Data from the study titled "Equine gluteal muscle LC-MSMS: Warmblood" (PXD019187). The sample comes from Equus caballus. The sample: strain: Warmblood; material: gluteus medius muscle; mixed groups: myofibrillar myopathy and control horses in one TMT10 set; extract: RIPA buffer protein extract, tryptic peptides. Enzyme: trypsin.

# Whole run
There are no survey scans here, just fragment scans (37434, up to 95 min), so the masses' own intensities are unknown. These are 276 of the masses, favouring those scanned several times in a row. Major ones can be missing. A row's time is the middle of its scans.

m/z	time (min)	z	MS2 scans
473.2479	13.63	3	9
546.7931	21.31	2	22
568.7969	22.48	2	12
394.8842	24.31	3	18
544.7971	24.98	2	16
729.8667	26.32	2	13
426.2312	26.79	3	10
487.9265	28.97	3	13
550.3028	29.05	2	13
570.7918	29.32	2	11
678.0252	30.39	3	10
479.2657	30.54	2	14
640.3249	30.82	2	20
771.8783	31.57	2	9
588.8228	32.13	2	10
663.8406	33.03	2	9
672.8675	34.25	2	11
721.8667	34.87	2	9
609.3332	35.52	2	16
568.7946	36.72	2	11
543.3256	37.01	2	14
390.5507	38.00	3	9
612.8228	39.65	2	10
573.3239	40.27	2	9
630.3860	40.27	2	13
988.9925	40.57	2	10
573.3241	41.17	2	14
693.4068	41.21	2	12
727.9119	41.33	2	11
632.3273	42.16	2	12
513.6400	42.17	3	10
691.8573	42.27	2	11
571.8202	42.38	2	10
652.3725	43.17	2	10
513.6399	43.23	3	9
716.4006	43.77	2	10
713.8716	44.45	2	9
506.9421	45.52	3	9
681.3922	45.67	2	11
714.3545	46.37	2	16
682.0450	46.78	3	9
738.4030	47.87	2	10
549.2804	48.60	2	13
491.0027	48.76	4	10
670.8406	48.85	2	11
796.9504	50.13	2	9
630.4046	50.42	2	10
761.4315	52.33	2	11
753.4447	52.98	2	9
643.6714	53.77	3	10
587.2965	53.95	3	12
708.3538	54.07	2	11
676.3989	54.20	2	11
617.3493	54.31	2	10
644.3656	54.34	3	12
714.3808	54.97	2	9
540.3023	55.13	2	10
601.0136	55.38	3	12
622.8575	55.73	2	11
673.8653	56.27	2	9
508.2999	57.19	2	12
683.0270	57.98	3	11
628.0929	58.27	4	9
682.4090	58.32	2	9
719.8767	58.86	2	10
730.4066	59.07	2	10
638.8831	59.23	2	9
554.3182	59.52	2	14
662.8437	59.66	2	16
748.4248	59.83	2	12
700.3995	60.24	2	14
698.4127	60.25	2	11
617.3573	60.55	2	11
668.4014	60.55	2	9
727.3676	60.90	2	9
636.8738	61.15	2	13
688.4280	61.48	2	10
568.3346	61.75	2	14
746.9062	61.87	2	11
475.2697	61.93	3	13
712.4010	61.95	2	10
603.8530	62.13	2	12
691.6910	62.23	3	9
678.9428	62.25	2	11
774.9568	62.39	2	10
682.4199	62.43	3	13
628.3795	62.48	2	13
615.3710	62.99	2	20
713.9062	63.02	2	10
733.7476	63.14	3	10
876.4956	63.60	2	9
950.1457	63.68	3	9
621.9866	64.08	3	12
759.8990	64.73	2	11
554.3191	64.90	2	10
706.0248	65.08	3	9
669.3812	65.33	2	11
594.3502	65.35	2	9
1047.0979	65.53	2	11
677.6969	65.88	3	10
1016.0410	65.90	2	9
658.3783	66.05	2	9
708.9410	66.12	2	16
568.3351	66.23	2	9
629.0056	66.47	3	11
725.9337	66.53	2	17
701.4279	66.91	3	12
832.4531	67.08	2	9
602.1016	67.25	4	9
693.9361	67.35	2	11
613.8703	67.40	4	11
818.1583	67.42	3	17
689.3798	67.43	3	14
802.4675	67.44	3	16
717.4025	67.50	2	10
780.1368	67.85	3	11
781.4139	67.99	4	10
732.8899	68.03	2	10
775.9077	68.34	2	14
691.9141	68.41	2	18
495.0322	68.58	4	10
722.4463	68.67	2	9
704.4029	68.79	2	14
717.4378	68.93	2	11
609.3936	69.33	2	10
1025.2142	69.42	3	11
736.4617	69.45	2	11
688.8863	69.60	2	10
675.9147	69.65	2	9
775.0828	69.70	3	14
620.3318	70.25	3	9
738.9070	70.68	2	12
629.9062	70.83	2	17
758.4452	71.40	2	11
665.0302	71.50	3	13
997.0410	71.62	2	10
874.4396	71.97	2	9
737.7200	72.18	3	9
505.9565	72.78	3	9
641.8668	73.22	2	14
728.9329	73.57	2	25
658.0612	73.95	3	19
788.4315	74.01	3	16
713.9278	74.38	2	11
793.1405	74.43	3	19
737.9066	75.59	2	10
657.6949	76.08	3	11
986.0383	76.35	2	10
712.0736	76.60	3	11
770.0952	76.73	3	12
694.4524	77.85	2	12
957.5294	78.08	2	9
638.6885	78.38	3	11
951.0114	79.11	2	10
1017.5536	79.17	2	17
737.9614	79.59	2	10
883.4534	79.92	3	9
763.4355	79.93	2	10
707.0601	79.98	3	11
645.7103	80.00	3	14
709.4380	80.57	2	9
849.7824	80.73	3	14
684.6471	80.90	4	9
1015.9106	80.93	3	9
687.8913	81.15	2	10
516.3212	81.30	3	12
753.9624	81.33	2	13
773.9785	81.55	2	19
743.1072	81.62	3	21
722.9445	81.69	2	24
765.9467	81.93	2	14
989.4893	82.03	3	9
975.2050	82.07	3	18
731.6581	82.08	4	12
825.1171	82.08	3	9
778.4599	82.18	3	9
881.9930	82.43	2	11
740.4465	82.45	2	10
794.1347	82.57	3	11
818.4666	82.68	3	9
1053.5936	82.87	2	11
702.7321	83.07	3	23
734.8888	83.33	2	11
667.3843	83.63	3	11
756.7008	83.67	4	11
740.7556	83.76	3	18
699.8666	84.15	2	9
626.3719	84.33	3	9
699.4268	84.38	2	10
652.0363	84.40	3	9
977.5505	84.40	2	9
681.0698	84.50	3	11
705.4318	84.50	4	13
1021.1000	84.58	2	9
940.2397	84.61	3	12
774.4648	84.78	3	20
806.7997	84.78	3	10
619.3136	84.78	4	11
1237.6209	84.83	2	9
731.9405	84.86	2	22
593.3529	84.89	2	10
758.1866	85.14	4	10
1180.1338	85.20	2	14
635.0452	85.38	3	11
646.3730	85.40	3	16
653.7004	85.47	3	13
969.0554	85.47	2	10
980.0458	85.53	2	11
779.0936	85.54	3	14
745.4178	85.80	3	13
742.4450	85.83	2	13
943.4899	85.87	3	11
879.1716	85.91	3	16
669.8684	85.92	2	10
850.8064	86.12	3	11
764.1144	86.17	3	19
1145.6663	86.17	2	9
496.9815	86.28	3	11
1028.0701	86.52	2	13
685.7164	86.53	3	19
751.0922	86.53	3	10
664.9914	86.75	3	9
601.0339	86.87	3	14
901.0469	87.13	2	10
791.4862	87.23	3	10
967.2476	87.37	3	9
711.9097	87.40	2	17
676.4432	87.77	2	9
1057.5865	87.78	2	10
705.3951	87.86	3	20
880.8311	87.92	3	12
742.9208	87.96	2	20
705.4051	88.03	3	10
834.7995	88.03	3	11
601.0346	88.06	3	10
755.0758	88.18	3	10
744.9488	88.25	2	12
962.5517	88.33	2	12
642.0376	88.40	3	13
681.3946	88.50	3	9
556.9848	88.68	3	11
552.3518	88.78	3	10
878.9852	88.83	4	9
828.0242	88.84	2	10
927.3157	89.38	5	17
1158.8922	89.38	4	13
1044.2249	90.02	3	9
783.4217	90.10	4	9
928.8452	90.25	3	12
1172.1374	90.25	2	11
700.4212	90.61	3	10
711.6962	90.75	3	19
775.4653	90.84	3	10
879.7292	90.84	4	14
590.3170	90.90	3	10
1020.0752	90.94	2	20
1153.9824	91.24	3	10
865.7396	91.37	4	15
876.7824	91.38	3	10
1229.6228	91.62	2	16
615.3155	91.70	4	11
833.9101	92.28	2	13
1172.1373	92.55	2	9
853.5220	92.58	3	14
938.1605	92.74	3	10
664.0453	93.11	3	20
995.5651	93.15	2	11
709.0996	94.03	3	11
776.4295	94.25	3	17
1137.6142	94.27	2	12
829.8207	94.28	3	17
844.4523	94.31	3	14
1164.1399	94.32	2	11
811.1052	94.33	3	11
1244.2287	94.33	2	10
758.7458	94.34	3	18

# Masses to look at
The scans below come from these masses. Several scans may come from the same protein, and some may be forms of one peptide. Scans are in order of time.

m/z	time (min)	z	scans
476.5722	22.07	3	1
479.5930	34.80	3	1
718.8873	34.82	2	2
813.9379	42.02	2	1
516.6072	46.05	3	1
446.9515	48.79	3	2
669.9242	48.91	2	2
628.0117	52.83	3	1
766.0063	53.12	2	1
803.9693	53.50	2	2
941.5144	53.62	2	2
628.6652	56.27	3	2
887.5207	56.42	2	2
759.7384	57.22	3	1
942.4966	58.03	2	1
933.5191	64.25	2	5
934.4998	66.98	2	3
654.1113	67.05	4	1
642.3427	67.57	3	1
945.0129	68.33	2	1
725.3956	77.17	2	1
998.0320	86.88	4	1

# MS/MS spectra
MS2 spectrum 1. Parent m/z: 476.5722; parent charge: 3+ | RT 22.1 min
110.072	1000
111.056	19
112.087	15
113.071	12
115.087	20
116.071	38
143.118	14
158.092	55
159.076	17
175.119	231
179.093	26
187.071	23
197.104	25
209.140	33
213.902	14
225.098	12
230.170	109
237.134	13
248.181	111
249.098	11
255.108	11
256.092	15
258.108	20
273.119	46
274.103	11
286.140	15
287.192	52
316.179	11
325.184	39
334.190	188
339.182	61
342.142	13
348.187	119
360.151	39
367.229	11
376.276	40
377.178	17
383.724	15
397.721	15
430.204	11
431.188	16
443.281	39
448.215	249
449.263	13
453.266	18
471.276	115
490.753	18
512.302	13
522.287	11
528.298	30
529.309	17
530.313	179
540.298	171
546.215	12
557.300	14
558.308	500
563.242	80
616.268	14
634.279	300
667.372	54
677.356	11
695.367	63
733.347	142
Peak annotations:
- 175.12: y1 +R
- 377.18: y3 +SD
- 448.22: y4 +A
- 563.24: y5 +D
- 634.28: y6 +A
- 733.35: y7 +V
- 287.19: b1 +[+229.1629]-G
- 471.28: b3 +PS
- 558.31: b4 +S
- 695.37: b5 +H
- 348.19: b5²⁺
- 397.72: b6²⁺ +V
- 490.75: b8²⁺ +AD
- 158.09: y1-NH3
- 273.12: y2-NH3
- 360.15: y3-NH3
- 430.20: y4-H2O
- 431.19: y4-NH3
- 546.22: y5-NH3
- 616.27: y6-H2O
- 453.27: b3-H2O
- 540.30: b4-H2O
- 677.36: b5-H2O
- 339.18: b5-H2O²⁺
- 443.28: a3
- 530.31: a4
- 667.37: a5
- 159.08: int(AS)
- 187.07: int(AD)
- 197.10: int(SH-CO)
- 209.14: int(HV-CO)
- 225.10: int(SH)
- 237.13: int(HV)
- 256.09: int(DAS-H2O)
- 258.11: int(ADA)
- 274.10: int(DAS)
- 286.14: int(VAD)
- 110.07: immonium H
- 112.09: immonium R-NH3
- 230.17: tag ion
Interpretation: [+229.1629]-GPSSHVADASDR
Est. probability: 0.99
Could also be: none

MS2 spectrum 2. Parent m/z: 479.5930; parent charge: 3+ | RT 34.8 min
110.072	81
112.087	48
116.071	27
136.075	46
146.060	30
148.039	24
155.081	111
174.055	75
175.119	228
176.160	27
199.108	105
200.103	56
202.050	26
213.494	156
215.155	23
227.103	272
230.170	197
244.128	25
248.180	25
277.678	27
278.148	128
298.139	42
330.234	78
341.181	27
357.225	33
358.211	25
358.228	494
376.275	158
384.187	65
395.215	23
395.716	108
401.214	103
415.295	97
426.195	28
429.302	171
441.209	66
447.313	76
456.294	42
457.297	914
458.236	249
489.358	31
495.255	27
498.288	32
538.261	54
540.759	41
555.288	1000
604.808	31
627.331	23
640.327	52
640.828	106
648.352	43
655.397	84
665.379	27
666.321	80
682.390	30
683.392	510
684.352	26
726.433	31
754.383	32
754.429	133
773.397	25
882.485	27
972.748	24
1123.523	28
Peak annotations:
- 175.12: y1 +R
- 401.21: y3 +PE
- 458.24: y4 +G
- 555.29: y5 +P
- 278.15: y5²⁺
- 754.38: y7 +AQ
- 358.23: b1 +[+229.1629]-Q
- 457.30: b2 +V
- 683.39: b4 +PE
- 754.43: b5 +A
- 882.49: b6 +Q
- 384.19: y3-NH3
- 441.21: y4-NH3
- 538.26: y5-NH3
- 666.32: y6-NH3
- 665.38: b4-H2O
- 330.23: a1
- 429.30: a2
- 655.40: a4
- 726.43: a5
- 155.08: int(PG)
- 199.11: int(PE-CO)
- 200.10: int(AQ)
- 227.10: int(PE)
- 298.14: int(PEA)
- 426.20: int(PEAQ)
- 112.09: immonium R-NH3
- 230.17: tag ion
Interpretation: [+229.1629]-QVPEAQPGPER
Est. probability: 0.99
Could also be: none

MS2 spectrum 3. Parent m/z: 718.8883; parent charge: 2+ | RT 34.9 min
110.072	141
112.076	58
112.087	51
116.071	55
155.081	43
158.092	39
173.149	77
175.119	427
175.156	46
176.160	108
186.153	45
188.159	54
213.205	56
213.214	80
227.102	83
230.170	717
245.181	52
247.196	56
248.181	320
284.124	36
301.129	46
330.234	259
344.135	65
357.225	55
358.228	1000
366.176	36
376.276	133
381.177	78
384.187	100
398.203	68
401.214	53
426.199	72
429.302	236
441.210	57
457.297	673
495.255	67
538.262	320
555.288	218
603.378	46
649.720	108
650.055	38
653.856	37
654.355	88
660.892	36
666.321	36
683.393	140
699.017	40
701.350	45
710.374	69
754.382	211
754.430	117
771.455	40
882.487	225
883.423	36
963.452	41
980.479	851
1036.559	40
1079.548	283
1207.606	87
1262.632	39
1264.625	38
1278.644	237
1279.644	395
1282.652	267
Same neutral mass as scan 2, at another charge and at about the same time. The peaks in common include scan 2's b2, b4, b5, b6, y1, y3, y5 and y7.
Peak annotations:
- 175.12: y1 +R
- 401.21: y3 +PE
- 555.29: y5 +PG
- 754.38: y7 +AQ
- 883.42: y8 +E
- 980.48: y9 +P
- 1079.55: y10 +V
- 358.23: b1 +[+229.1629]-Q
- 457.30: b2 +V
- 683.39: b4 +PE
- 754.43: b5 +A
- 882.49: b6 +Q
- 1036.56: b8 +PG
- 158.09: y1-NH3
- 384.19: y3-NH3
- 441.21: y4-NH3
- 538.26: y5-NH3
- 666.32: y6-NH3
- 963.45: y9-NH3
- 330.23: a1
- 429.30: a2
- 710.37: precursor-NH3²⁺
- 155.08: int(PG)
- 227.10: int(PE)
- 284.12: int(GPE)
- 381.18: int(PGPE)
- 426.20: int(PEAQ)
- 112.09: immonium R-NH3
- 230.17: tag ion
Interpretation: [+229.1629]-QVPEAQPGPER
Est. probability: 0.99
Could also be: none

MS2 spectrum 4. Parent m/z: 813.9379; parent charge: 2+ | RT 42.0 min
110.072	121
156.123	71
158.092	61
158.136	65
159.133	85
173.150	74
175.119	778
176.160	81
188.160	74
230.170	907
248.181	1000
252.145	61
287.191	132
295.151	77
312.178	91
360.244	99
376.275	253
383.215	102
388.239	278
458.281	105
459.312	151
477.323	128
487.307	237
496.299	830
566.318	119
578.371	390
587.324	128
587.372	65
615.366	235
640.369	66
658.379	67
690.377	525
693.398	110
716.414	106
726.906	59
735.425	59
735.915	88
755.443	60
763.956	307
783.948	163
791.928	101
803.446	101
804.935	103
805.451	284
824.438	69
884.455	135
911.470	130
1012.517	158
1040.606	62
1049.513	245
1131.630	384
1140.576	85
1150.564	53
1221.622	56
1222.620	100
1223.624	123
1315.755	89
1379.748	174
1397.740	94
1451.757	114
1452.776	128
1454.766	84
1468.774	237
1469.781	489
Peak annotations:
- 376.28: y1 +K[+229.1629]
- 477.32: y2 +T
- 578.37: y3 +T
- 693.40: y4 +D
- 824.44: y5 +M
- 911.47: y6 +S
- 1012.52: y7 +T
- 1140.58: y8 +Q
- 287.19: b1 +[+229.1629]-G
- 388.24: b2 +T
- 487.31: b3 +V
- 615.37: b4 +Q
- 716.41: b5 +T
- 803.45: b6 +S
- 1049.51: b8 +MD
- 1150.56: b9 +T
- 1222.62: y9-NH3
- 360.24: a2
- 459.31: a3
- 587.37: a4
- 804.94: precursor-H2O²⁺
- 230.17: tag ion
- 1223.62: y9-NH3 13C
Interpretation: [+229.1629]-GTVQTSMDTTK[+229.1629]
Est. probability: 0.99
Could also be: none

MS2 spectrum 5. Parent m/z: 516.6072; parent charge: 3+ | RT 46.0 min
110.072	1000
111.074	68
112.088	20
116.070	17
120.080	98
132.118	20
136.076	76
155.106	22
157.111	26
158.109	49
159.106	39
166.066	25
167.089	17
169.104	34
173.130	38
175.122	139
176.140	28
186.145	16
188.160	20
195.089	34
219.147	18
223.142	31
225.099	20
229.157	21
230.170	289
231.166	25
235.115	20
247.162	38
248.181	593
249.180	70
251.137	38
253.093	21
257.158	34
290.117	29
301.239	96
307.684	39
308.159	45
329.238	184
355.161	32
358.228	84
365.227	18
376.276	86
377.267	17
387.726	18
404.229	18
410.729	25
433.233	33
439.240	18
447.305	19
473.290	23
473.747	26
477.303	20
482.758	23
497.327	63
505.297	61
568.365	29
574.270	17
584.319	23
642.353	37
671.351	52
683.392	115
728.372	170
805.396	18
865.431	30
Peak annotations:
- 175.12: y1 +R
- 584.32: y4 +YFV
- 671.35: y5 +S
- 728.37: y6 +G
- 865.43: y7 +H
- 329.24: b1 +[+229.1629]-V
- 497.33: b3 +PA
- 568.37: b4 +A
- 683.39: b5 +D
- 410.73: b6²⁺ +H
- 439.24: b7²⁺ +G
- 482.76: b8²⁺ +S
- 157.11: y1-H2O
- 257.16: y2-NH3
- 404.23: y3-NH3
- 473.75: b8-H2O²⁺
- 167.09: int(HG-CO)
- 195.09: int(HG)
- 225.10: int(DH-CO)
- 253.09: int(DH)
- 355.16: int(PAAD)
- 110.07: immonium H
- 112.09: immonium R-NH3
- 120.08: immonium F
- 136.08: immonium Y
- 230.17: tag ion
- 111.07: immonium H 13C
Interpretation: [+229.1629]-VPAADHGSYFVR
Est. probability: 0.99
Could also be: none

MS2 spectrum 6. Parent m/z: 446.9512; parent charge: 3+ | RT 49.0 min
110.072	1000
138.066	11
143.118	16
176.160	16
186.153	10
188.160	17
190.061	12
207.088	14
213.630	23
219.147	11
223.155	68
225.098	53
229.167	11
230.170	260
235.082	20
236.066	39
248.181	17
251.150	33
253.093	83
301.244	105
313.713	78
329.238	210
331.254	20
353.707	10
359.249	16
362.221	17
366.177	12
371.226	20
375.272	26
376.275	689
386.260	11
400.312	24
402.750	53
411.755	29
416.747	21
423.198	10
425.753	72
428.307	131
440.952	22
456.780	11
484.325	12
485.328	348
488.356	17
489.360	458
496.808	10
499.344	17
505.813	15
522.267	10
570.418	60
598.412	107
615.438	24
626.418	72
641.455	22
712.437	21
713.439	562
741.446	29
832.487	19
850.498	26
Peak annotations:
- 376.28: y1 +K[+229.1629]
- 489.36: y2 +I
- 626.42: y3 +H
- 313.71: y3²⁺
- 741.45: y4 +D
- 371.23: y4²⁺
- 505.81: y7²⁺ +VGI
- 329.24: b1 +[+229.1629]-V
- 428.31: b2 +V
- 485.33: b3 +G
- 598.41: b4 +I
- 713.44: b5 +D
- 850.50: b6 +H
- 425.75: b6²⁺
- 359.25: y1-NH3
- 362.22: y4-H2O²⁺
- 496.81: y7-H2O²⁺
- 832.49: b6-H2O
- 416.75: b6-H2O²⁺
- 301.24: a1
- 400.31: a2
- 570.42: a4
- 440.95: precursor-H2O³⁺
- 223.16: int(HI-CO)
- 225.10: int(DH-CO)
- 251.15: int(HI)
- 253.09: int(DH)
- 366.18: int(IDH)
- 423.20: int(GIDH)
- 110.07: immonium H
- 230.17: tag ion
Interpretation: [+229.1629]-VVGIDHIK[+229.1629]
Est. probability: 0.99
Could also be: none

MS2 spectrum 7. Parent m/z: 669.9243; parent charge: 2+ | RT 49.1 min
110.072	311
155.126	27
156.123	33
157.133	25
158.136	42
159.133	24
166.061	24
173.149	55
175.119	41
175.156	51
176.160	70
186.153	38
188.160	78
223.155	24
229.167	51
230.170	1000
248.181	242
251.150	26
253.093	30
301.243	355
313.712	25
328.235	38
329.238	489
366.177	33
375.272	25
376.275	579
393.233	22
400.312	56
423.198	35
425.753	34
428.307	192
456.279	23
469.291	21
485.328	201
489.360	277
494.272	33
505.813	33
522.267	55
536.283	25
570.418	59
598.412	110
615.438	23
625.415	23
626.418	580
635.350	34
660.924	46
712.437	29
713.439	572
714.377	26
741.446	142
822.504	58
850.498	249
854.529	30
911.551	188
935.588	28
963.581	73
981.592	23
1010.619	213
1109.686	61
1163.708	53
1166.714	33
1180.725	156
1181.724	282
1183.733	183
The same neutral mass as scan 6, in a different charge state and at about the same time. Recurring here: scan 6's b5, b6, b6²⁺, y1, y2, y3, y4 and y7²⁺.
Peak annotations:
- 376.28: y1 +K[+229.1629]
- 489.36: y2 +I
- 626.42: y3 +H
- 741.45: y4 +D
- 854.53: y5 +I
- 911.55: y6 +G
- 456.28: y6²⁺
- 1010.62: y7 +V
- 505.81: y7²⁺
- 329.24: b1 +[+229.1629]-V
- 428.31: b2 +V
- 485.33: b3 +G
- 598.41: b4 +I
- 713.44: b5 +D
- 850.50: b6 +H
- 425.75: b6²⁺
- 963.58: b7 +I
- 301.24: a1
- 400.31: a2
- 570.42: a4
- 822.50: a6
- 935.59: a7
- 660.92: precursor-H2O²⁺
- 223.16: int(HI-CO)
- 251.15: int(HI)
- 253.09: int(DH)
- 366.18: int(IDH)
- 423.20: int(GIDH)
- 110.07: immonium H
- 230.17: tag ion
Interpretation: [+229.1629]-VVGIDHIK[+229.1629]
Est. probability: 0.99
Could also be: none

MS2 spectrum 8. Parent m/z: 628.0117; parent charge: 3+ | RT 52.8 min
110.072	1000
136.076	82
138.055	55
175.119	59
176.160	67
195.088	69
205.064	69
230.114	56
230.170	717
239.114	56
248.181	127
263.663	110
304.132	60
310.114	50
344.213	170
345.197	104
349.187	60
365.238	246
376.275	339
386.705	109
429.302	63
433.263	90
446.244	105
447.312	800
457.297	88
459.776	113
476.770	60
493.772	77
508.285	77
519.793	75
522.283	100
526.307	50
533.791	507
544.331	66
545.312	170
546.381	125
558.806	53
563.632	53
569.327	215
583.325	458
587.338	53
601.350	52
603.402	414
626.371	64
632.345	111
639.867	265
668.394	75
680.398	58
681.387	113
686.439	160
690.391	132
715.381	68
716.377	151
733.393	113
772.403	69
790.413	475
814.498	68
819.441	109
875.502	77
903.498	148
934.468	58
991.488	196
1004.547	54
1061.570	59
Peak annotations:
- 376.28: y1 +K[+229.1629]
- 447.31: y2 +A
- 546.38: y3 +V
- 603.40: y4 +G
- 345.20: b1 +[+229.1629]-D
- 446.24: b2 +T
- 545.31: b3 +V
- 632.35: b4 +S
- 733.39: b5 +T
- 790.41: b6 +G
- 903.50: b7 +L
- 1004.55: b8 +T
- 1061.57: b9 +G
- 429.30: y2-H2O
- 686.44: y5-CH4SO
- 814.50: y7-CH4SO
- 715.38: b5-H2O
- 772.40: b6-H2O
- 875.50: a7
- 230.11: int(TGA)
- 304.13: int(M[+15.9949]GV)
- 230.17: tag ion
Interpretation: [+229.1629]-DTVSTGLTGAM[+15.9949]GVAK[+229.1629]
Est. probability: 0.99
Could also be: none

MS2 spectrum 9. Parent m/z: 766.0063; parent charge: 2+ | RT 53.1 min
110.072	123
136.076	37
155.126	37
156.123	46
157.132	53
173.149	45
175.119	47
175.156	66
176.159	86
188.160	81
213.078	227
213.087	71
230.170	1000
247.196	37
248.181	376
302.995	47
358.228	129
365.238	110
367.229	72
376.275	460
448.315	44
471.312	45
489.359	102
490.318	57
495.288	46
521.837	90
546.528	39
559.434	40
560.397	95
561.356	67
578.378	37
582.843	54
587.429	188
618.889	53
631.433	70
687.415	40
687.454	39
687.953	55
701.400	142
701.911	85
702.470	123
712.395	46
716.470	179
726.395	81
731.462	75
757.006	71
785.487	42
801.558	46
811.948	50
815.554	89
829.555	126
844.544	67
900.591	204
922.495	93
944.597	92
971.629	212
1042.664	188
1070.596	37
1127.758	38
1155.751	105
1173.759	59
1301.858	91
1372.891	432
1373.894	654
Peak annotations:
- 376.28: y1 +K[+229.1629]
- 489.36: y2 +L
- 560.40: y3 +A
- 631.43: y4 +A
- 702.47: y5 +A
- 815.55: y6 +L
- 944.60: y7 +E
- 587.43: b1 +[+229.1629]-K[+229.1629]
- 716.47: b2 +E
- 829.56: b3 +L
- 900.59: b4 +A
- 971.63: b5 +A
- 1042.66: b6 +A
- 521.84: b6²⁺
- 1155.75: b7 +L
- 578.38: b7²⁺
- 559.43: a1
- 801.56: a3
- 1127.76: a7
- 757.01: precursor-H2O²⁺
- 230.17: tag ion
Interpretation: [+229.1629]-K[+229.1629]ELAAALK[+229.1629]
Est. probability: 0.99
Could also be: none

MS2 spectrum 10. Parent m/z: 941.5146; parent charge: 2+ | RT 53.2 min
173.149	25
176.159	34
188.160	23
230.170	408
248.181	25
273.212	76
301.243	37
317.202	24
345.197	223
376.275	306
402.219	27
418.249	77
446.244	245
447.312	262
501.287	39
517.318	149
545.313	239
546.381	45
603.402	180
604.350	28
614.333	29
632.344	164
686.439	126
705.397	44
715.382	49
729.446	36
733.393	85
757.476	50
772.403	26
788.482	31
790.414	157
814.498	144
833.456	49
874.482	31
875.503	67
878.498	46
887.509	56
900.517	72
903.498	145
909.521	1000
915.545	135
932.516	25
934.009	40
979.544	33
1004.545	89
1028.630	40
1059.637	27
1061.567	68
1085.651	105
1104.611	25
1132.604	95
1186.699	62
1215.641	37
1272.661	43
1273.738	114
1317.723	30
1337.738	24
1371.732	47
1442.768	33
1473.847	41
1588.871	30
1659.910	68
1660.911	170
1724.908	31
The same neutral mass as scan 8, at another charge and at about the same time. The peaks in common include scan 8's b6, b7, b8, b9, y1, y2, y3 and y4.
Peak annotations:
- 376.28: y1 +K[+229.1629]
- 447.31: y2 +A
- 546.38: y3 +V
- 603.40: y4 +G
- 878.50: y7 +GAM[+15.9949]
- 979.54: y8 +T
- 1337.74: y12
- 345.20: b1 +[+229.1629]-D
- 446.24: b2 +T
- 545.31: b3 +V
- 632.34: b4 +S
- 733.39: b5 +T
- 790.41: b6 +G
- 903.50: b7 +L
- 1004.55: b8 +T
- 1061.57: b9 +G
- 1132.60: b10 +A
- 686.44: y5-CH4SO
- 757.48: y6-CH4SO
- 814.50: y7-CH4SO
- 915.55: y8-CH4SO
- 1028.63: y9-CH4SO
- 1085.65: y10-CH4SO
- 1186.70: y11-CH4SO
- 1273.74: y12-CH4SO
- 1473.85: y14-CH4SO
- 614.33: b4-H2O
- 715.38: b5-H2O
- 772.40: b6-H2O
- 1215.64: b11-CH4SO
- 1272.66: b12-CH4SO
- 1371.73: b13-CH4SO
- 1442.77: b14-CH4SO
- 317.20: a1
- 418.25: a2
- 517.32: a3
- 604.35: a4
- 705.40: a5
- 875.50: a7
- 1104.61: a10
- 909.52: precursor-CH4SO²⁺
- 932.52: precursor-H2O²⁺
- 230.17: tag ion
Interpretation: [+229.1629]-DTVSTGLTGAM[+15.9949]GVAK[+229.1629]
Est. probability: 0.99
Could also be: none

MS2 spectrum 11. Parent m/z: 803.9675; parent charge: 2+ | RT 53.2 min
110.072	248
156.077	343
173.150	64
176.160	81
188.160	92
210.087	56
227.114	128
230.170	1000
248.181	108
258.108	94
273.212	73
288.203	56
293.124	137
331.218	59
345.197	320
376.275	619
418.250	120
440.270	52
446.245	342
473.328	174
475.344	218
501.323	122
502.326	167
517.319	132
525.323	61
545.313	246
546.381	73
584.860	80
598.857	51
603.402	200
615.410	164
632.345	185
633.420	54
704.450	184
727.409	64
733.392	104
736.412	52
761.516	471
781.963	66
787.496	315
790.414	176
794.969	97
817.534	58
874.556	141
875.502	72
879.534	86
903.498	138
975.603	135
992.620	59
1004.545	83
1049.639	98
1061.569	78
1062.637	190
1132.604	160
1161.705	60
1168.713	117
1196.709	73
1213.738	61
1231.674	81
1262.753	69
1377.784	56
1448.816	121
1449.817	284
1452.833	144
Peak annotations:
- 376.28: y1 +K[+229.1629]
- 475.34: y2 +V
- 546.38: y3 +A
- 603.40: y4 +G
- 704.45: y5 +T
- 817.53: y6 +L
- 874.56: y7 +G
- 975.60: y8 +T
- 1062.64: y9 +S
- 1161.71: y10 +V
- 1262.75: y11 +T
- 345.20: b1 +[+229.1629]-D
- 446.25: b2 +T
- 545.31: b3 +V
- 632.35: b4 +S
- 733.39: b5 +T
- 790.41: b6 +G
- 903.50: b7 +L
- 1004.55: b8 +T
- 1061.57: b9 +G
- 1132.60: b10 +A
- 1231.67: b11 +V
- 418.25: a2
- 517.32: a3
- 875.50: a7
- 794.97: precursor-H2O²⁺
- 230.17: tag ion
Interpretation: [+229.1629]-DTVSTGLTGAVK[+229.1629]
Est. probability: 0.99
Could also be: none

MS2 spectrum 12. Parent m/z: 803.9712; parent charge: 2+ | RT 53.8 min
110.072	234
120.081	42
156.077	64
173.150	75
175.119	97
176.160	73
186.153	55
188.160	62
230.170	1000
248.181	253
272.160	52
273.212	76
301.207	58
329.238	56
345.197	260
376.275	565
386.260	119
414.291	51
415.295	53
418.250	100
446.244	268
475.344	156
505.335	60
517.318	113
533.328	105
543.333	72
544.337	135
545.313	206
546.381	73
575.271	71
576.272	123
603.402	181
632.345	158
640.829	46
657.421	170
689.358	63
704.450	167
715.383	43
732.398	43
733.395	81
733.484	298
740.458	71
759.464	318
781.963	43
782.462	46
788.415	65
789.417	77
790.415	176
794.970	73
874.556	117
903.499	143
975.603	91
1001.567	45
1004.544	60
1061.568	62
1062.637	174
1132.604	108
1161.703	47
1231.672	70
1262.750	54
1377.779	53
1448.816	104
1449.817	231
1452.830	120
The same precursor as scan 11. Recurring here: that scan's y3, y4, y5, y7, y8, y9, y10 and y11.
Peak annotations:
- 376.28: y1 +K[+229.1629]
- 475.34: y2 +V
- 546.38: y3 +A
- 603.40: y4 +G
- 704.45: y5 +T
- 874.56: y7 +GL
- 975.60: y8 +T
- 1062.64: y9 +S
- 1161.70: y10 +V
- 1262.75: y11 +T
- 345.20: b1 +[+229.1629]-D
- 446.24: b2 +T
- 545.31: b3 +V
- 632.35: b4 +S
- 733.40: b5 +T
- 790.42: b6 +G
- 903.50: b7 +L
- 1004.54: b8 +T
- 1061.57: b9 +G
- 1132.60: b10 +A
- 1231.67: b11 +V
- 715.38: b5-H2O
- 418.25: a2
- 517.32: a3
- 794.97: precursor-H2O²⁺
- 272.16: int(TGL)
- 230.17: tag ion
Interpretation: [+229.1629]-DTVSTGLTGAVK[+229.1629]
Est. probability: 0.99
Could also be: none

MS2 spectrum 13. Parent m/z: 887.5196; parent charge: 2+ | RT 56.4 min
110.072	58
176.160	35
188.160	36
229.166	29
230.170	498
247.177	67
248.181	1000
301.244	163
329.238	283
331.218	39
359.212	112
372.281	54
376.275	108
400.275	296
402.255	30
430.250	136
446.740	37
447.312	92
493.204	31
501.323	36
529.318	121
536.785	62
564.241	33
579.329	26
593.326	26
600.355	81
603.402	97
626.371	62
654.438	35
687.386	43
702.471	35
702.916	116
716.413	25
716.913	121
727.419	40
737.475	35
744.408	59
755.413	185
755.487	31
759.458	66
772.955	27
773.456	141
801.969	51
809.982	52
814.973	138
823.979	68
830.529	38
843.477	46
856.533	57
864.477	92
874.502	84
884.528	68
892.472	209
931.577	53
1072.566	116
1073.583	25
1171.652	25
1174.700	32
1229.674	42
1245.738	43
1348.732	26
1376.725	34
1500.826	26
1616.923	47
Peak annotations:
- 376.28: y1 +K[+229.1629]
- 447.31: y2 +A
- 603.40: y4 +GV
- 702.47: y5 +V
- 830.53: y7 +GA
- 931.58: y8 +T
- 1174.70: y11 +SGV
- 1245.74: y12 +A
- 359.21: b1 +[+229.1629]-E
- 430.25: b2 +A
- 529.32: b3 +V
- 600.36: b4 +A
- 687.39: b5 +S
- 744.41: b6 +G
- 843.48: b7 +V
- 1171.65: b11
- 331.22: a1
- 402.26: a2
- 501.32: a3
- 716.41: a6
- 230.17: tag ion
Interpretation: [+229.1629]-EAVASGVTGAVGVAK[+229.1629]
Est. probability: 0.99
Could also be: none

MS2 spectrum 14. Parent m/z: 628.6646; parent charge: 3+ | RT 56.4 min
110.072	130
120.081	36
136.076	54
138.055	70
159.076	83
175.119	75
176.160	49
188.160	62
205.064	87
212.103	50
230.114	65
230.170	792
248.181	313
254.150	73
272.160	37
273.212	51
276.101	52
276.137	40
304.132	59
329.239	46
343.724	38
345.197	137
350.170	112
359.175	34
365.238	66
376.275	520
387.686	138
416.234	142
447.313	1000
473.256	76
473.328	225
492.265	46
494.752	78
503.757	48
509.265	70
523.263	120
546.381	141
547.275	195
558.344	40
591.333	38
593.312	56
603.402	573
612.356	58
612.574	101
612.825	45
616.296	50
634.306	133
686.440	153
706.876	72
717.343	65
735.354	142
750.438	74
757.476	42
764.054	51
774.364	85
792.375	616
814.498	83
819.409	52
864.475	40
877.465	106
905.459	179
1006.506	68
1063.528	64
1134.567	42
Peak annotations:
- 376.28: y1 +K[+229.1629]
- 447.31: y2 +A
- 546.38: y3 +V
- 603.40: y4 +G
- 750.44: y5 +M[+15.9949]
- 345.20: b1 +[+229.1629]-D
- 416.23: b2 +A
- 547.28: b3 +M
- 634.31: b4 +S
- 735.35: b5 +T
- 792.38: b6 +G
- 905.46: b7 +L
- 1006.51: b8 +T
- 1063.53: b9 +G
- 1134.57: b10 +A
- 686.44: y5-CH4SO
- 757.48: y6-CH4SO
- 814.50: y7-CH4SO
- 616.30: b4-H2O
- 717.34: b5-H2O
- 774.36: b6-H2O
- 877.47: a7
- 159.08: int(TG)
- 205.06: int(M[+15.9949]G)
- 212.10: int(TGA-H2O)
- 230.11: int(TGA)
- 254.15: int(TGL-H2O)
- 272.16: int(TGL)
- 276.10: int(GAM[+15.9949])
- 304.13: int(M[+15.9949]GV)
- 230.17: tag ion
Interpretation: [+229.1629]-DAMSTGLTGAM[+15.9949]GVAK[+229.1629]
Est. probability: 0.99
Could also be: none

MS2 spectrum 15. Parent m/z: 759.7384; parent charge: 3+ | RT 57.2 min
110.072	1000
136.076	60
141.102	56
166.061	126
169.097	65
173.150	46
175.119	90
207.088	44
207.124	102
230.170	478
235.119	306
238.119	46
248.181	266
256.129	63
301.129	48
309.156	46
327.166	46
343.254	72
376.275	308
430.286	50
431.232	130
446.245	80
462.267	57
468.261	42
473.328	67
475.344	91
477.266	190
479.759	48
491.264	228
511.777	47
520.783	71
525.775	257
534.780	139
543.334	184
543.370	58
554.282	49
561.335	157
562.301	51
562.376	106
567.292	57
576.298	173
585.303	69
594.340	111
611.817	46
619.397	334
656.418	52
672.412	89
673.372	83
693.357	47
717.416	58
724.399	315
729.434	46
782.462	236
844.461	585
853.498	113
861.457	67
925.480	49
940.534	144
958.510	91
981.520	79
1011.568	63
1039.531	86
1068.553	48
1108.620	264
Peak annotations:
- 376.28: y1 +K[+229.1629]
- 475.34: y2 +V
- 562.38: y3 +S
- 619.40: y4 +G
- 782.46: y5 +Y
- 853.50: y6 +A
- 940.53: y7 +S
- 1011.57: y8 +A
- 1108.62: y9 +P
- 343.25: b1 +[+229.1629]-L
- 430.29: b2 +S
- 543.37: b3 +L
- 672.41: b4 +E
- 729.43: b5 +G
- 844.46: b6 +D
- 981.52: b7 +H
- 491.26: b7²⁺
- 1068.55: b8 +S
- 534.78: b8²⁺
- 585.30: b9²⁺ +T
- 525.78: b8-H2O²⁺
- 576.30: b9-H2O²⁺
- 141.10: int(PA-CO)
- 169.10: int(PA)
- 238.12: int(PAS-H2O)
- 256.13: int(PAS)
- 327.17: int(PASA)
- 110.07: immonium H
- 136.08: immonium Y
- 230.17: tag ion
Interpretation: [+229.1629]-LSLEGDHSTPASAYGSVK[+229.1629]
Est. probability: 0.99
Could also be: none

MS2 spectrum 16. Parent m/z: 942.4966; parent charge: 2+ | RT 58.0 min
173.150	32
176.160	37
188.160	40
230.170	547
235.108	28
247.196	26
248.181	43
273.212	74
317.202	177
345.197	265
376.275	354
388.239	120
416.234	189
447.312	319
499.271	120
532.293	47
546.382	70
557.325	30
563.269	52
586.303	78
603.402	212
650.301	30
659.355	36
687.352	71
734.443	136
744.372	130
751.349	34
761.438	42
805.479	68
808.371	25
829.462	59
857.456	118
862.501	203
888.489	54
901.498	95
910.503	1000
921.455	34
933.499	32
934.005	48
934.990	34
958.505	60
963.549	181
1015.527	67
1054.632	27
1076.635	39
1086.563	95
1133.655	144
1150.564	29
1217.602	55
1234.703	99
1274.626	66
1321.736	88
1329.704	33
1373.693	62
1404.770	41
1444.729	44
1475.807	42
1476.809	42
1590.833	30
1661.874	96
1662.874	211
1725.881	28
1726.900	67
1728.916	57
Same neutral mass as scan 14, at another charge, but 2 min later. A modification may sit on another residue here, which would move the fragments between the two sites. The peaks in common include scan 14's b1, b2, y1, y2, y3 and y4.
Peak annotations:
- 376.28: y1 +K[+229.1629]
- 447.31: y2 +A
- 546.38: y3 +V
- 603.40: y4 +G
- 734.44: y5 +M
- 805.48: y6 +A
- 862.50: y7 +G
- 963.55: y8 +T
- 1076.64: y9 +L
- 1133.66: y10 +G
- 1234.70: y11 +T
- 1321.74: y12 +S
- 345.20: b1 +[+229.1629]-D
- 416.23: b2 +A
- 563.27: b3 +M[+15.9949]
- 650.30: b4 +S
- 751.35: b5 +T
- 808.37: b6 +G
- 921.46: b7 +L
- 1150.56: b10 +TGA
- 1404.77: y13-CH4SO
- 1475.81: y14-CH4SO
- 499.27: b3-CH4SO
- 586.30: b4-CH4SO
- 687.35: b5-CH4SO
- 744.37: b6-CH4SO
- 857.46: b7-CH4SO
- 958.51: b8-CH4SO
- 1015.53: b9-CH4SO
- 1086.56: b10-CH4SO
- 1217.60: b11-CH4SO
- 1274.63: b12-CH4SO
- 1373.69: b13-CH4SO
- 1444.73: b14-CH4SO
- 317.20: a1
- 388.24: a2
- 910.50: precursor-CH4SO²⁺
- 933.50: precursor-H2O²⁺
- 230.17: tag ion
- 934.01: precursor-H2O²⁺ 13C
- 1476.81: y14-CH4SO 13C
Interpretation: [+229.1629]-DAM[+15.9949]STGLTGAMGVAK[+229.1629]
Est. probability: 0.99
Could also be: none

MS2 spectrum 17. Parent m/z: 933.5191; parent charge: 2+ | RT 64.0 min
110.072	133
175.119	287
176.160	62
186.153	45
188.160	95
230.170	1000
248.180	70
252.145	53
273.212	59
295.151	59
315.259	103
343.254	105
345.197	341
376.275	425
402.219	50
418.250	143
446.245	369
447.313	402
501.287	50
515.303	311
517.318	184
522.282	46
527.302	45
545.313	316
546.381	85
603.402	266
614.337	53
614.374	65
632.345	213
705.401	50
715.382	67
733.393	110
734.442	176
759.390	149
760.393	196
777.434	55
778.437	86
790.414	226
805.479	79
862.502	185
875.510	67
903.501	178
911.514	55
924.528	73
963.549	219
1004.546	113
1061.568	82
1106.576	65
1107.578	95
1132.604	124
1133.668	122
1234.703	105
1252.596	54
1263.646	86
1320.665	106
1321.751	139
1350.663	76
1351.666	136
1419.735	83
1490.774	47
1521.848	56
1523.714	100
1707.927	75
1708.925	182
Against scan 8, the neutral mass is about 15.99 Da lighter. Shared peaks include that scan's b6, b7, b8, b9, y1, y2, y3 and y4.
Peak annotations:
- 376.28: y1 +K[+229.1629]
- 447.31: y2 +A
- 546.38: y3 +V
- 603.40: y4 +G
- 734.44: y5 +M
- 805.48: y6 +A
- 862.50: y7 +G
- 963.55: y8 +T
- 1234.70: y11 +TGL
- 1521.85: y14 +TVS
- 345.20: b1 +[+229.1629]-D
- 446.25: b2 +T
- 545.31: b3 +V
- 632.35: b4 +S
- 733.39: b5 +T
- 790.41: b6 +G
- 903.50: b7 +L
- 1004.55: b8 +T
- 1061.57: b9 +G
- 1132.60: b10 +A
- 1263.65: b11 +M
- 1320.67: b12 +G
- 1419.74: b13 +V
- 1490.77: b14 +A
- 527.30: b3-H2O
- 614.34: b4-H2O
- 715.38: b5-H2O
- 418.25: a2
- 517.32: a3
- 705.40: a5
- 875.51: a7
- 230.17: tag ion
Interpretation: [+229.1629]-DTVSTGLTGAMGVAK[+229.1629]
Est. probability: 0.99
Could also be: none
Looks chimeric with: [+229.1629]-LGDVYVNDAFGTAHR (2+), giving y1 175.12, b3 515.30, b4 614.37, y7 759.39, b5 777.43

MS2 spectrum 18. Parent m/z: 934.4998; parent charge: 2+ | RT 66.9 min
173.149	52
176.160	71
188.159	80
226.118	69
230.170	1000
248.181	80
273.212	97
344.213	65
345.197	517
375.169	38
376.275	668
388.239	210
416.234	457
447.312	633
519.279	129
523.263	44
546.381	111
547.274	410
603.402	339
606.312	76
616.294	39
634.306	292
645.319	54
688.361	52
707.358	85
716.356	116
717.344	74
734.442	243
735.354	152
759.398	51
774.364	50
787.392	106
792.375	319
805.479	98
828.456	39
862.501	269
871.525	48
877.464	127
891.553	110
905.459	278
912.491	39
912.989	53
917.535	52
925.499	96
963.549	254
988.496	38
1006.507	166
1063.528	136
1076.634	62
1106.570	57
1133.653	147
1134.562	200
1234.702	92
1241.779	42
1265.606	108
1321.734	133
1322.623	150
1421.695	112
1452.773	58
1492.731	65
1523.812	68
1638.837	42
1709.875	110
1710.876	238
Against scan 14, the neutral mass is about 15.99 Da lighter. Shared peaks include scan 14's b7, b8, b9, b10, y1, y2, y3 and y4. Moved by the same mass: that scan's y5 to 734.44.
Peak annotations:
- 376.28: y1 +K[+229.1629]
- 447.31: y2 +A
- 546.38: y3 +V
- 603.40: y4 +G
- 734.44: y5 +M
- 805.48: y6 +A
- 862.50: y7 +G
- 963.55: y8 +T
- 1076.63: y9 +L
- 1133.65: y10 +G
- 1234.70: y11 +T
- 1321.73: y12 +S
- 1452.77: y13 +M
- 1523.81: y14 +A
- 345.20: b1 +[+229.1629]-D
- 416.23: b2 +A
- 547.27: b3 +M
- 634.31: b4 +S
- 735.35: b5 +T
- 792.38: b6 +G
- 905.46: b7 +L
- 1006.51: b8 +T
- 1063.53: b9 +G
- 1134.56: b10 +A
- 1265.61: b11 +M
- 1322.62: b12 +G
- 1421.70: b13 +V
- 1492.73: b14 +A
- 616.29: b4-H2O
- 717.34: b5-H2O
- 774.36: b6-H2O
- 988.50: b8-H2O
- 388.24: a2
- 519.28: a3
- 606.31: a4
- 707.36: a5
- 877.46: a7
- 1106.57: a10
- 925.50: precursor-H2O²⁺
- 230.17: tag ion
Interpretation: [+229.1629]-DAMSTGLTGAMGVAK[+229.1629]
Est. probability: 0.99
Could also be: none

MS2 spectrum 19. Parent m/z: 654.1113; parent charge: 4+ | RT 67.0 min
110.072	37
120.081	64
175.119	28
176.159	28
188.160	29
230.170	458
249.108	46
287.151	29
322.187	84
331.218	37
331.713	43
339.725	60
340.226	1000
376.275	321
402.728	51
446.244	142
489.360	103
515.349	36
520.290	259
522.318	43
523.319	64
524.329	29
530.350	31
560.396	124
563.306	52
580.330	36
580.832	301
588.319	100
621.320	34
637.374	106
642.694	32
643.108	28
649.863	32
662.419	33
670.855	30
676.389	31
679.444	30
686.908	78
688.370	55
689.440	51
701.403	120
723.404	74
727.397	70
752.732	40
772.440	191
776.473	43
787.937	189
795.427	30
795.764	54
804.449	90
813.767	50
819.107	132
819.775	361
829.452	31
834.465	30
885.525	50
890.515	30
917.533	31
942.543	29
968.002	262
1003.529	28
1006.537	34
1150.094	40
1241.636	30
Peak annotations:
- 376.28: y1 +K[+229.1629]
- 679.44: y3 +FR
- 340.23: y3²⁺
- 520.29: y7²⁺
- 1241.64: y9 +SD
- 621.32: y9²⁺
- 670.86: y10²⁺ +V
- 727.40: y11²⁺ +I
- 642.69: y13³⁺ +K[+229.1629]D
- 723.40: y15³⁺ +LE
- 331.22: b1 +[+229.1629]-T
- 446.24: b2 +D
- 688.37: b4 +LE
- 523.32: b5²⁺ +K[+229.1629]
- 580.83: b6²⁺ +D
- 637.37: b7²⁺ +I
- 686.91: b8²⁺ +V
- 787.94: b10²⁺ +SD
- 968.00: b14²⁺
- 515.35: y2-NH3
- 662.42: y3-NH3
- 331.71: y3-NH3²⁺
- 834.47: y5-NH3
- 829.45: b11-H2O²⁺
- 649.86: precursor-NH3⁴⁺
- 120.08: immonium F
- 230.17: tag ion
Interpretation: [+229.1629]-TDLEK[+229.1629]DIVSDTSGDFRK[+229.1629]
Est. probability: 0.99
Could also be: none
Looks chimeric with: [+229.1629]-ASAELALGENSEALK[+229.1629] (3+), giving y2 489.36, y3 560.40, b4 588.32, y4 689.44, b5 701.40, b6 772.44, y5 776.47, b7 885.53, y6 890.52, b8 942.54

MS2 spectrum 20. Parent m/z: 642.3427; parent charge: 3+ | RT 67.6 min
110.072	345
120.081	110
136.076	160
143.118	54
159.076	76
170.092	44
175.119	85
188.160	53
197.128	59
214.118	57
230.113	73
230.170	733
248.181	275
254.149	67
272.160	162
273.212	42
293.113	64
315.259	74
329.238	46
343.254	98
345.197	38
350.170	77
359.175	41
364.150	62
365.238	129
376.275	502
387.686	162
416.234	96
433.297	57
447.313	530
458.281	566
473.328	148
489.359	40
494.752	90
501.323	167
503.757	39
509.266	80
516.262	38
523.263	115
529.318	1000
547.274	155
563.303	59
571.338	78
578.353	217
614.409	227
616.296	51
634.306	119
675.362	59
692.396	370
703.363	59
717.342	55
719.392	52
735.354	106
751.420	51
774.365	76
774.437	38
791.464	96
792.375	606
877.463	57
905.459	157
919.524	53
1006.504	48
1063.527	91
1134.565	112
Peak annotations:
- 376.28: y1 +K[+229.1629]
- 447.31: y2 +A
- 578.35: y3 +M
- 692.40: y4 +N
- 791.46: y5 +V
- 919.52: y7 +GA
- 345.20: b1 +[+229.1629]-D
- 416.23: b2 +A
- 547.27: b3 +M
- 634.31: b4 +S
- 735.35: b5 +T
- 792.38: b6 +G
- 905.46: b7 +L
- 1006.50: b8 +T
- 1063.53: b9 +G
- 1134.57: b10 +A
- 675.36: y4-NH3
- 774.44: y5-NH3
- 616.30: b4-H2O
- 717.34: b5-H2O
- 774.37: b6-H2O
- 877.46: a7
- 230.11: int(TGA)
- 254.15: int(TGL-H2O)
- 272.16: int(TGL)
- 230.17: tag ion
Interpretation: [+229.1629]-DAMSTGLTGAVNMAK[+229.1629]
Est. probability: 0.99
Could also be: none

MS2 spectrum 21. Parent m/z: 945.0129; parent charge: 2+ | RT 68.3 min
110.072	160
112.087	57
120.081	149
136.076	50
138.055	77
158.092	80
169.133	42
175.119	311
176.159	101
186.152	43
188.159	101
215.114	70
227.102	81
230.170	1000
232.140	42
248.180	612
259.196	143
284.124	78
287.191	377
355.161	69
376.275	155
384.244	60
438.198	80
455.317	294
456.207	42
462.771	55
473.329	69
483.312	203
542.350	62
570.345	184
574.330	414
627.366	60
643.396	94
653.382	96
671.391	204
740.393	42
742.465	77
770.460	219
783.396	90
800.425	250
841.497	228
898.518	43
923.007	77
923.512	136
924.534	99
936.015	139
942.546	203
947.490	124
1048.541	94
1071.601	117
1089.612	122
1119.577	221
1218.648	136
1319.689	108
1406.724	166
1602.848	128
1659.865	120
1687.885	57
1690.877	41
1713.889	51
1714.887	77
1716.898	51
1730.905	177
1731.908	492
Peak annotations:
- 175.12: y1 +R
- 232.14: y2 +G
- 574.33: y6
- 800.43: y8 +PE
- 947.49: y9 +F
- 1048.54: y10 +T
- 1119.58: y11 +A
- 1218.65: y12 +V
- 1319.69: y13 +T
- 1406.72: y14 +S
- 1602.85: y16 +PV
- 287.19: b1 +[+229.1629]-G
- 384.24: b2 +P
- 483.31: b3 +V
- 570.35: b4 +S
- 671.39: b5 +T
- 770.46: b6 +V
- 841.50: b7 +A
- 942.55: b8 +T
- 1089.61: b9 +F
- 158.09: y1-NH3
- 215.11: y2-NH3
- 783.40: y8-NH3
- 653.38: b5-H2O
- 924.53: b8-H2O
- 1071.60: b9-H2O
- 259.20: a1
- 455.32: a3
- 542.35: a4
- 643.40: a5
- 742.47: a6
- 936.02: precursor-H2O²⁺
- 227.10: int(PE)
- 284.12: int(PEG)
- 355.16: int(PEGA)
- 456.21: int(PEGAT)
- 112.09: immonium R-NH3
- 120.08: immonium F
- 230.17: tag ion
Interpretation: [+229.1629]-GPVSTVATFPEGATLGR
Est. probability: 0.99
Could also be: none

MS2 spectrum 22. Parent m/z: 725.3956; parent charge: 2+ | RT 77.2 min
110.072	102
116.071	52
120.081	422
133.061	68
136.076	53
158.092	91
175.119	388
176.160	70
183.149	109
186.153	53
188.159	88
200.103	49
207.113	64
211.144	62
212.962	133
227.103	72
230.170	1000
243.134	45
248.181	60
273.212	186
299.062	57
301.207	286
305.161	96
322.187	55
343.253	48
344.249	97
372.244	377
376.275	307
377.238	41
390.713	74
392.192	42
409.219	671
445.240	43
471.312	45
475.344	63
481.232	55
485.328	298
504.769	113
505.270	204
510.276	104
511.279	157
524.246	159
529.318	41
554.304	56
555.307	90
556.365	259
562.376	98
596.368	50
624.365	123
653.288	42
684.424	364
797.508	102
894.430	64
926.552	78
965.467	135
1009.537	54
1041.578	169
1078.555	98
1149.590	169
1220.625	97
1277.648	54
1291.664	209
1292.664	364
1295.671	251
Peak annotations:
- 175.12: y1 +R
- 322.19: y2 +F
- 409.22: y3 +S
- 524.25: y4 +D
- 653.29: y5 +E
- 894.43: y7 +QL
- 965.47: y8 +A
- 1078.56: y9 +L
- 1149.59: y10 +A
- 301.21: b1 +[+229.1629]-A
- 372.24: b2 +A
- 485.33: b3 +L
- 556.37: b4 +A
- 684.42: b5 +Q
- 797.51: b6 +L
- 926.55: b7 +E
- 1041.58: b8 +D
- 158.09: y1-NH3
- 305.16: y2-NH3
- 392.19: y3-NH3
- 273.21: a1
- 344.25: a2
- 200.10: int(AQ)
- 243.13: int(LE)
- 120.08: immonium F
- 230.17: tag ion
Interpretation: [+229.1629]-AALAQLEDSFR
Est. probability: 0.99
Could also be: none

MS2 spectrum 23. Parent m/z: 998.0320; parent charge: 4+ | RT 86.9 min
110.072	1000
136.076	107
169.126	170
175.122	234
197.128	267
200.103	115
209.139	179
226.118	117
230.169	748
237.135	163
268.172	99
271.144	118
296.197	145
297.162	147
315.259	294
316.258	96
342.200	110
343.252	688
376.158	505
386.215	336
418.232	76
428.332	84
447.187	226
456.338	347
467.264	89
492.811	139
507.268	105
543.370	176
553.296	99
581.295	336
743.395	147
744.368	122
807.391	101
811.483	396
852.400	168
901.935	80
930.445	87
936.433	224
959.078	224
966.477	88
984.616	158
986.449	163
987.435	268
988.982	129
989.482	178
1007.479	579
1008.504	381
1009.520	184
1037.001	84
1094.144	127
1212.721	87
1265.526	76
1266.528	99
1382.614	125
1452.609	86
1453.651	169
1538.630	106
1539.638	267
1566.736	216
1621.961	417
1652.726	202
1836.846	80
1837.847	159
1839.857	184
Peak annotations:
- 386.22: y4
- 984.62: y7 +QLK[+229.1629]
- 492.81: y7²⁺
- 1212.72: y9 +LD
- 1621.96: y13
- 811.48: y13²⁺
- 959.08: y16²⁺ +PVV
- 1094.14: y20²⁺
- 418.23: b2 +[+229.1629]-MG
- 581.30: b3 +Y
- 807.39: b5 +PE
- 936.43: b6 +E
- 1007.48: b7 +A
- 1382.61: b10 +PYD
- 1453.65: b11 +A
- 1566.74: b12 +I
- 852.40: b13²⁺ +H
- 901.94: b14²⁺ +V
- 930.45: b15²⁺ +G
- 1037.00: b18²⁺ +AAA
- 553.30: a3
- 197.13: int(PV)
- 200.10: int(QA)
- 209.14: int(HV-CO)
- 226.12: int(PQ)
- 237.14: int(HV)
- 271.14: int(GAAA)
- 296.20: int(PVV)
- 342.20: int(LLD)
- 447.19: int(GYPE)
- 110.07: immonium H
- 136.08: immonium Y
- 230.17: tag ion
Interpretation: [+229.1629]-MGYPEEAPYDAIHVGAAAPVVPQALLDQLK[+229.1629]PGGR
Est. probability: 0.99
Could also be: none

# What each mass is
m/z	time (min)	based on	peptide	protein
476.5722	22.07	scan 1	[+229.1629]-GPSSHVADASDR	PLIN4
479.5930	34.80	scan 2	[+229.1629]-QVPEAQPGPER	PLIN4
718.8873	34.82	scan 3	[+229.1629]-QVPEAQPGPER	PLIN4
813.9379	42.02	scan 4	[+229.1629]-GTVQTSMDTTK[+229.1629]	PLIN4
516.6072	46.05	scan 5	[+229.1629]-VPAADHGSYFVR	PLIN4
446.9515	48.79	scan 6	[+229.1629]-VVGIDHIK[+229.1629]	PCMT1
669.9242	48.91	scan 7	[+229.1629]-VVGIDHIK[+229.1629]	PCMT1
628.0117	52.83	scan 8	[+229.1629]-DTVSTGLTGAM[+15.9949]GVAK[+229.1629]	PLIN4
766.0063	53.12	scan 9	[+229.1629]-K[+229.1629]ELAAALK[+229.1629]	ANXA2
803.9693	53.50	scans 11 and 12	[+229.1629]-DTVSTGLTGAVK[+229.1629]	PLIN4
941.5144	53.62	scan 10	[+229.1629]-DTVSTGLTGAM[+15.9949]GVAK[+229.1629]	PLIN4
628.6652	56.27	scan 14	[+229.1629]-DAMSTGLTGAM[+15.9949]GVAK[+229.1629]	PLIN4
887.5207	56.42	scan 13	[+229.1629]-EAVASGVTGAVGVAK[+229.1629]	PLIN4
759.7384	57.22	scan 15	[+229.1629]-LSLEGDHSTPASAYGSVK[+229.1629]	ANXA2
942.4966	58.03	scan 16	[+229.1629]-DAM[+15.9949]STGLTGAMGVAK[+229.1629]	PLIN4
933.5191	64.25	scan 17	[+229.1629]-DTVSTGLTGAMGVAK[+229.1629]	PLIN4
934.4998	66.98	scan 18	[+229.1629]-DAMSTGLTGAMGVAK[+229.1629]	PLIN4
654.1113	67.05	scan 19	[+229.1629]-TDLEK[+229.1629]DIVSDTSGDFRK[+229.1629]	ANXA2
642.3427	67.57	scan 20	[+229.1629]-DAMSTGLTGAVNMAK[+229.1629]	PLIN4
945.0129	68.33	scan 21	[+229.1629]-GPVSTVATFPEGATLGR	PLIN4
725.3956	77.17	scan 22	[+229.1629]-AALAQLEDSFR	PLIN4
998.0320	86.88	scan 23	[+229.1629]-MGYPEEAPYDAIHVGAAAPVVPQALLDQLK[+229.1629]PGGR	PCMT1

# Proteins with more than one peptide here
- Scans 1, 2, 3, 4, 5, 8, 10, 11, 12, 13, 14, 16, 17, 18, 20, 21 and 22: 11 peptides of Perilipin-4 (PLIN4, A0A3Q2LFC7). These scans cover residues 136-150, 169-183, 235-249, 382-392, 400-414, 796-807, 1147-1163, 1215-1226, 1255-1265 and 1272-1294 of its 1405 residues.
- Scans 6, 7 and 23: 2 peptides of Protein-L-isoaspartate(D-aspartate) O-methyltransferase (PCMT1, A0A3Q2I233). These scans cover residues 166-173 and 205-238 of its 341 residues.
- Scans 9, 15 and 19: 3 peptides of Annexin (ANXA2, A0A9L0RJG1). These scans cover residues 67-84, 137-144 and 209-225 of its 395 residues.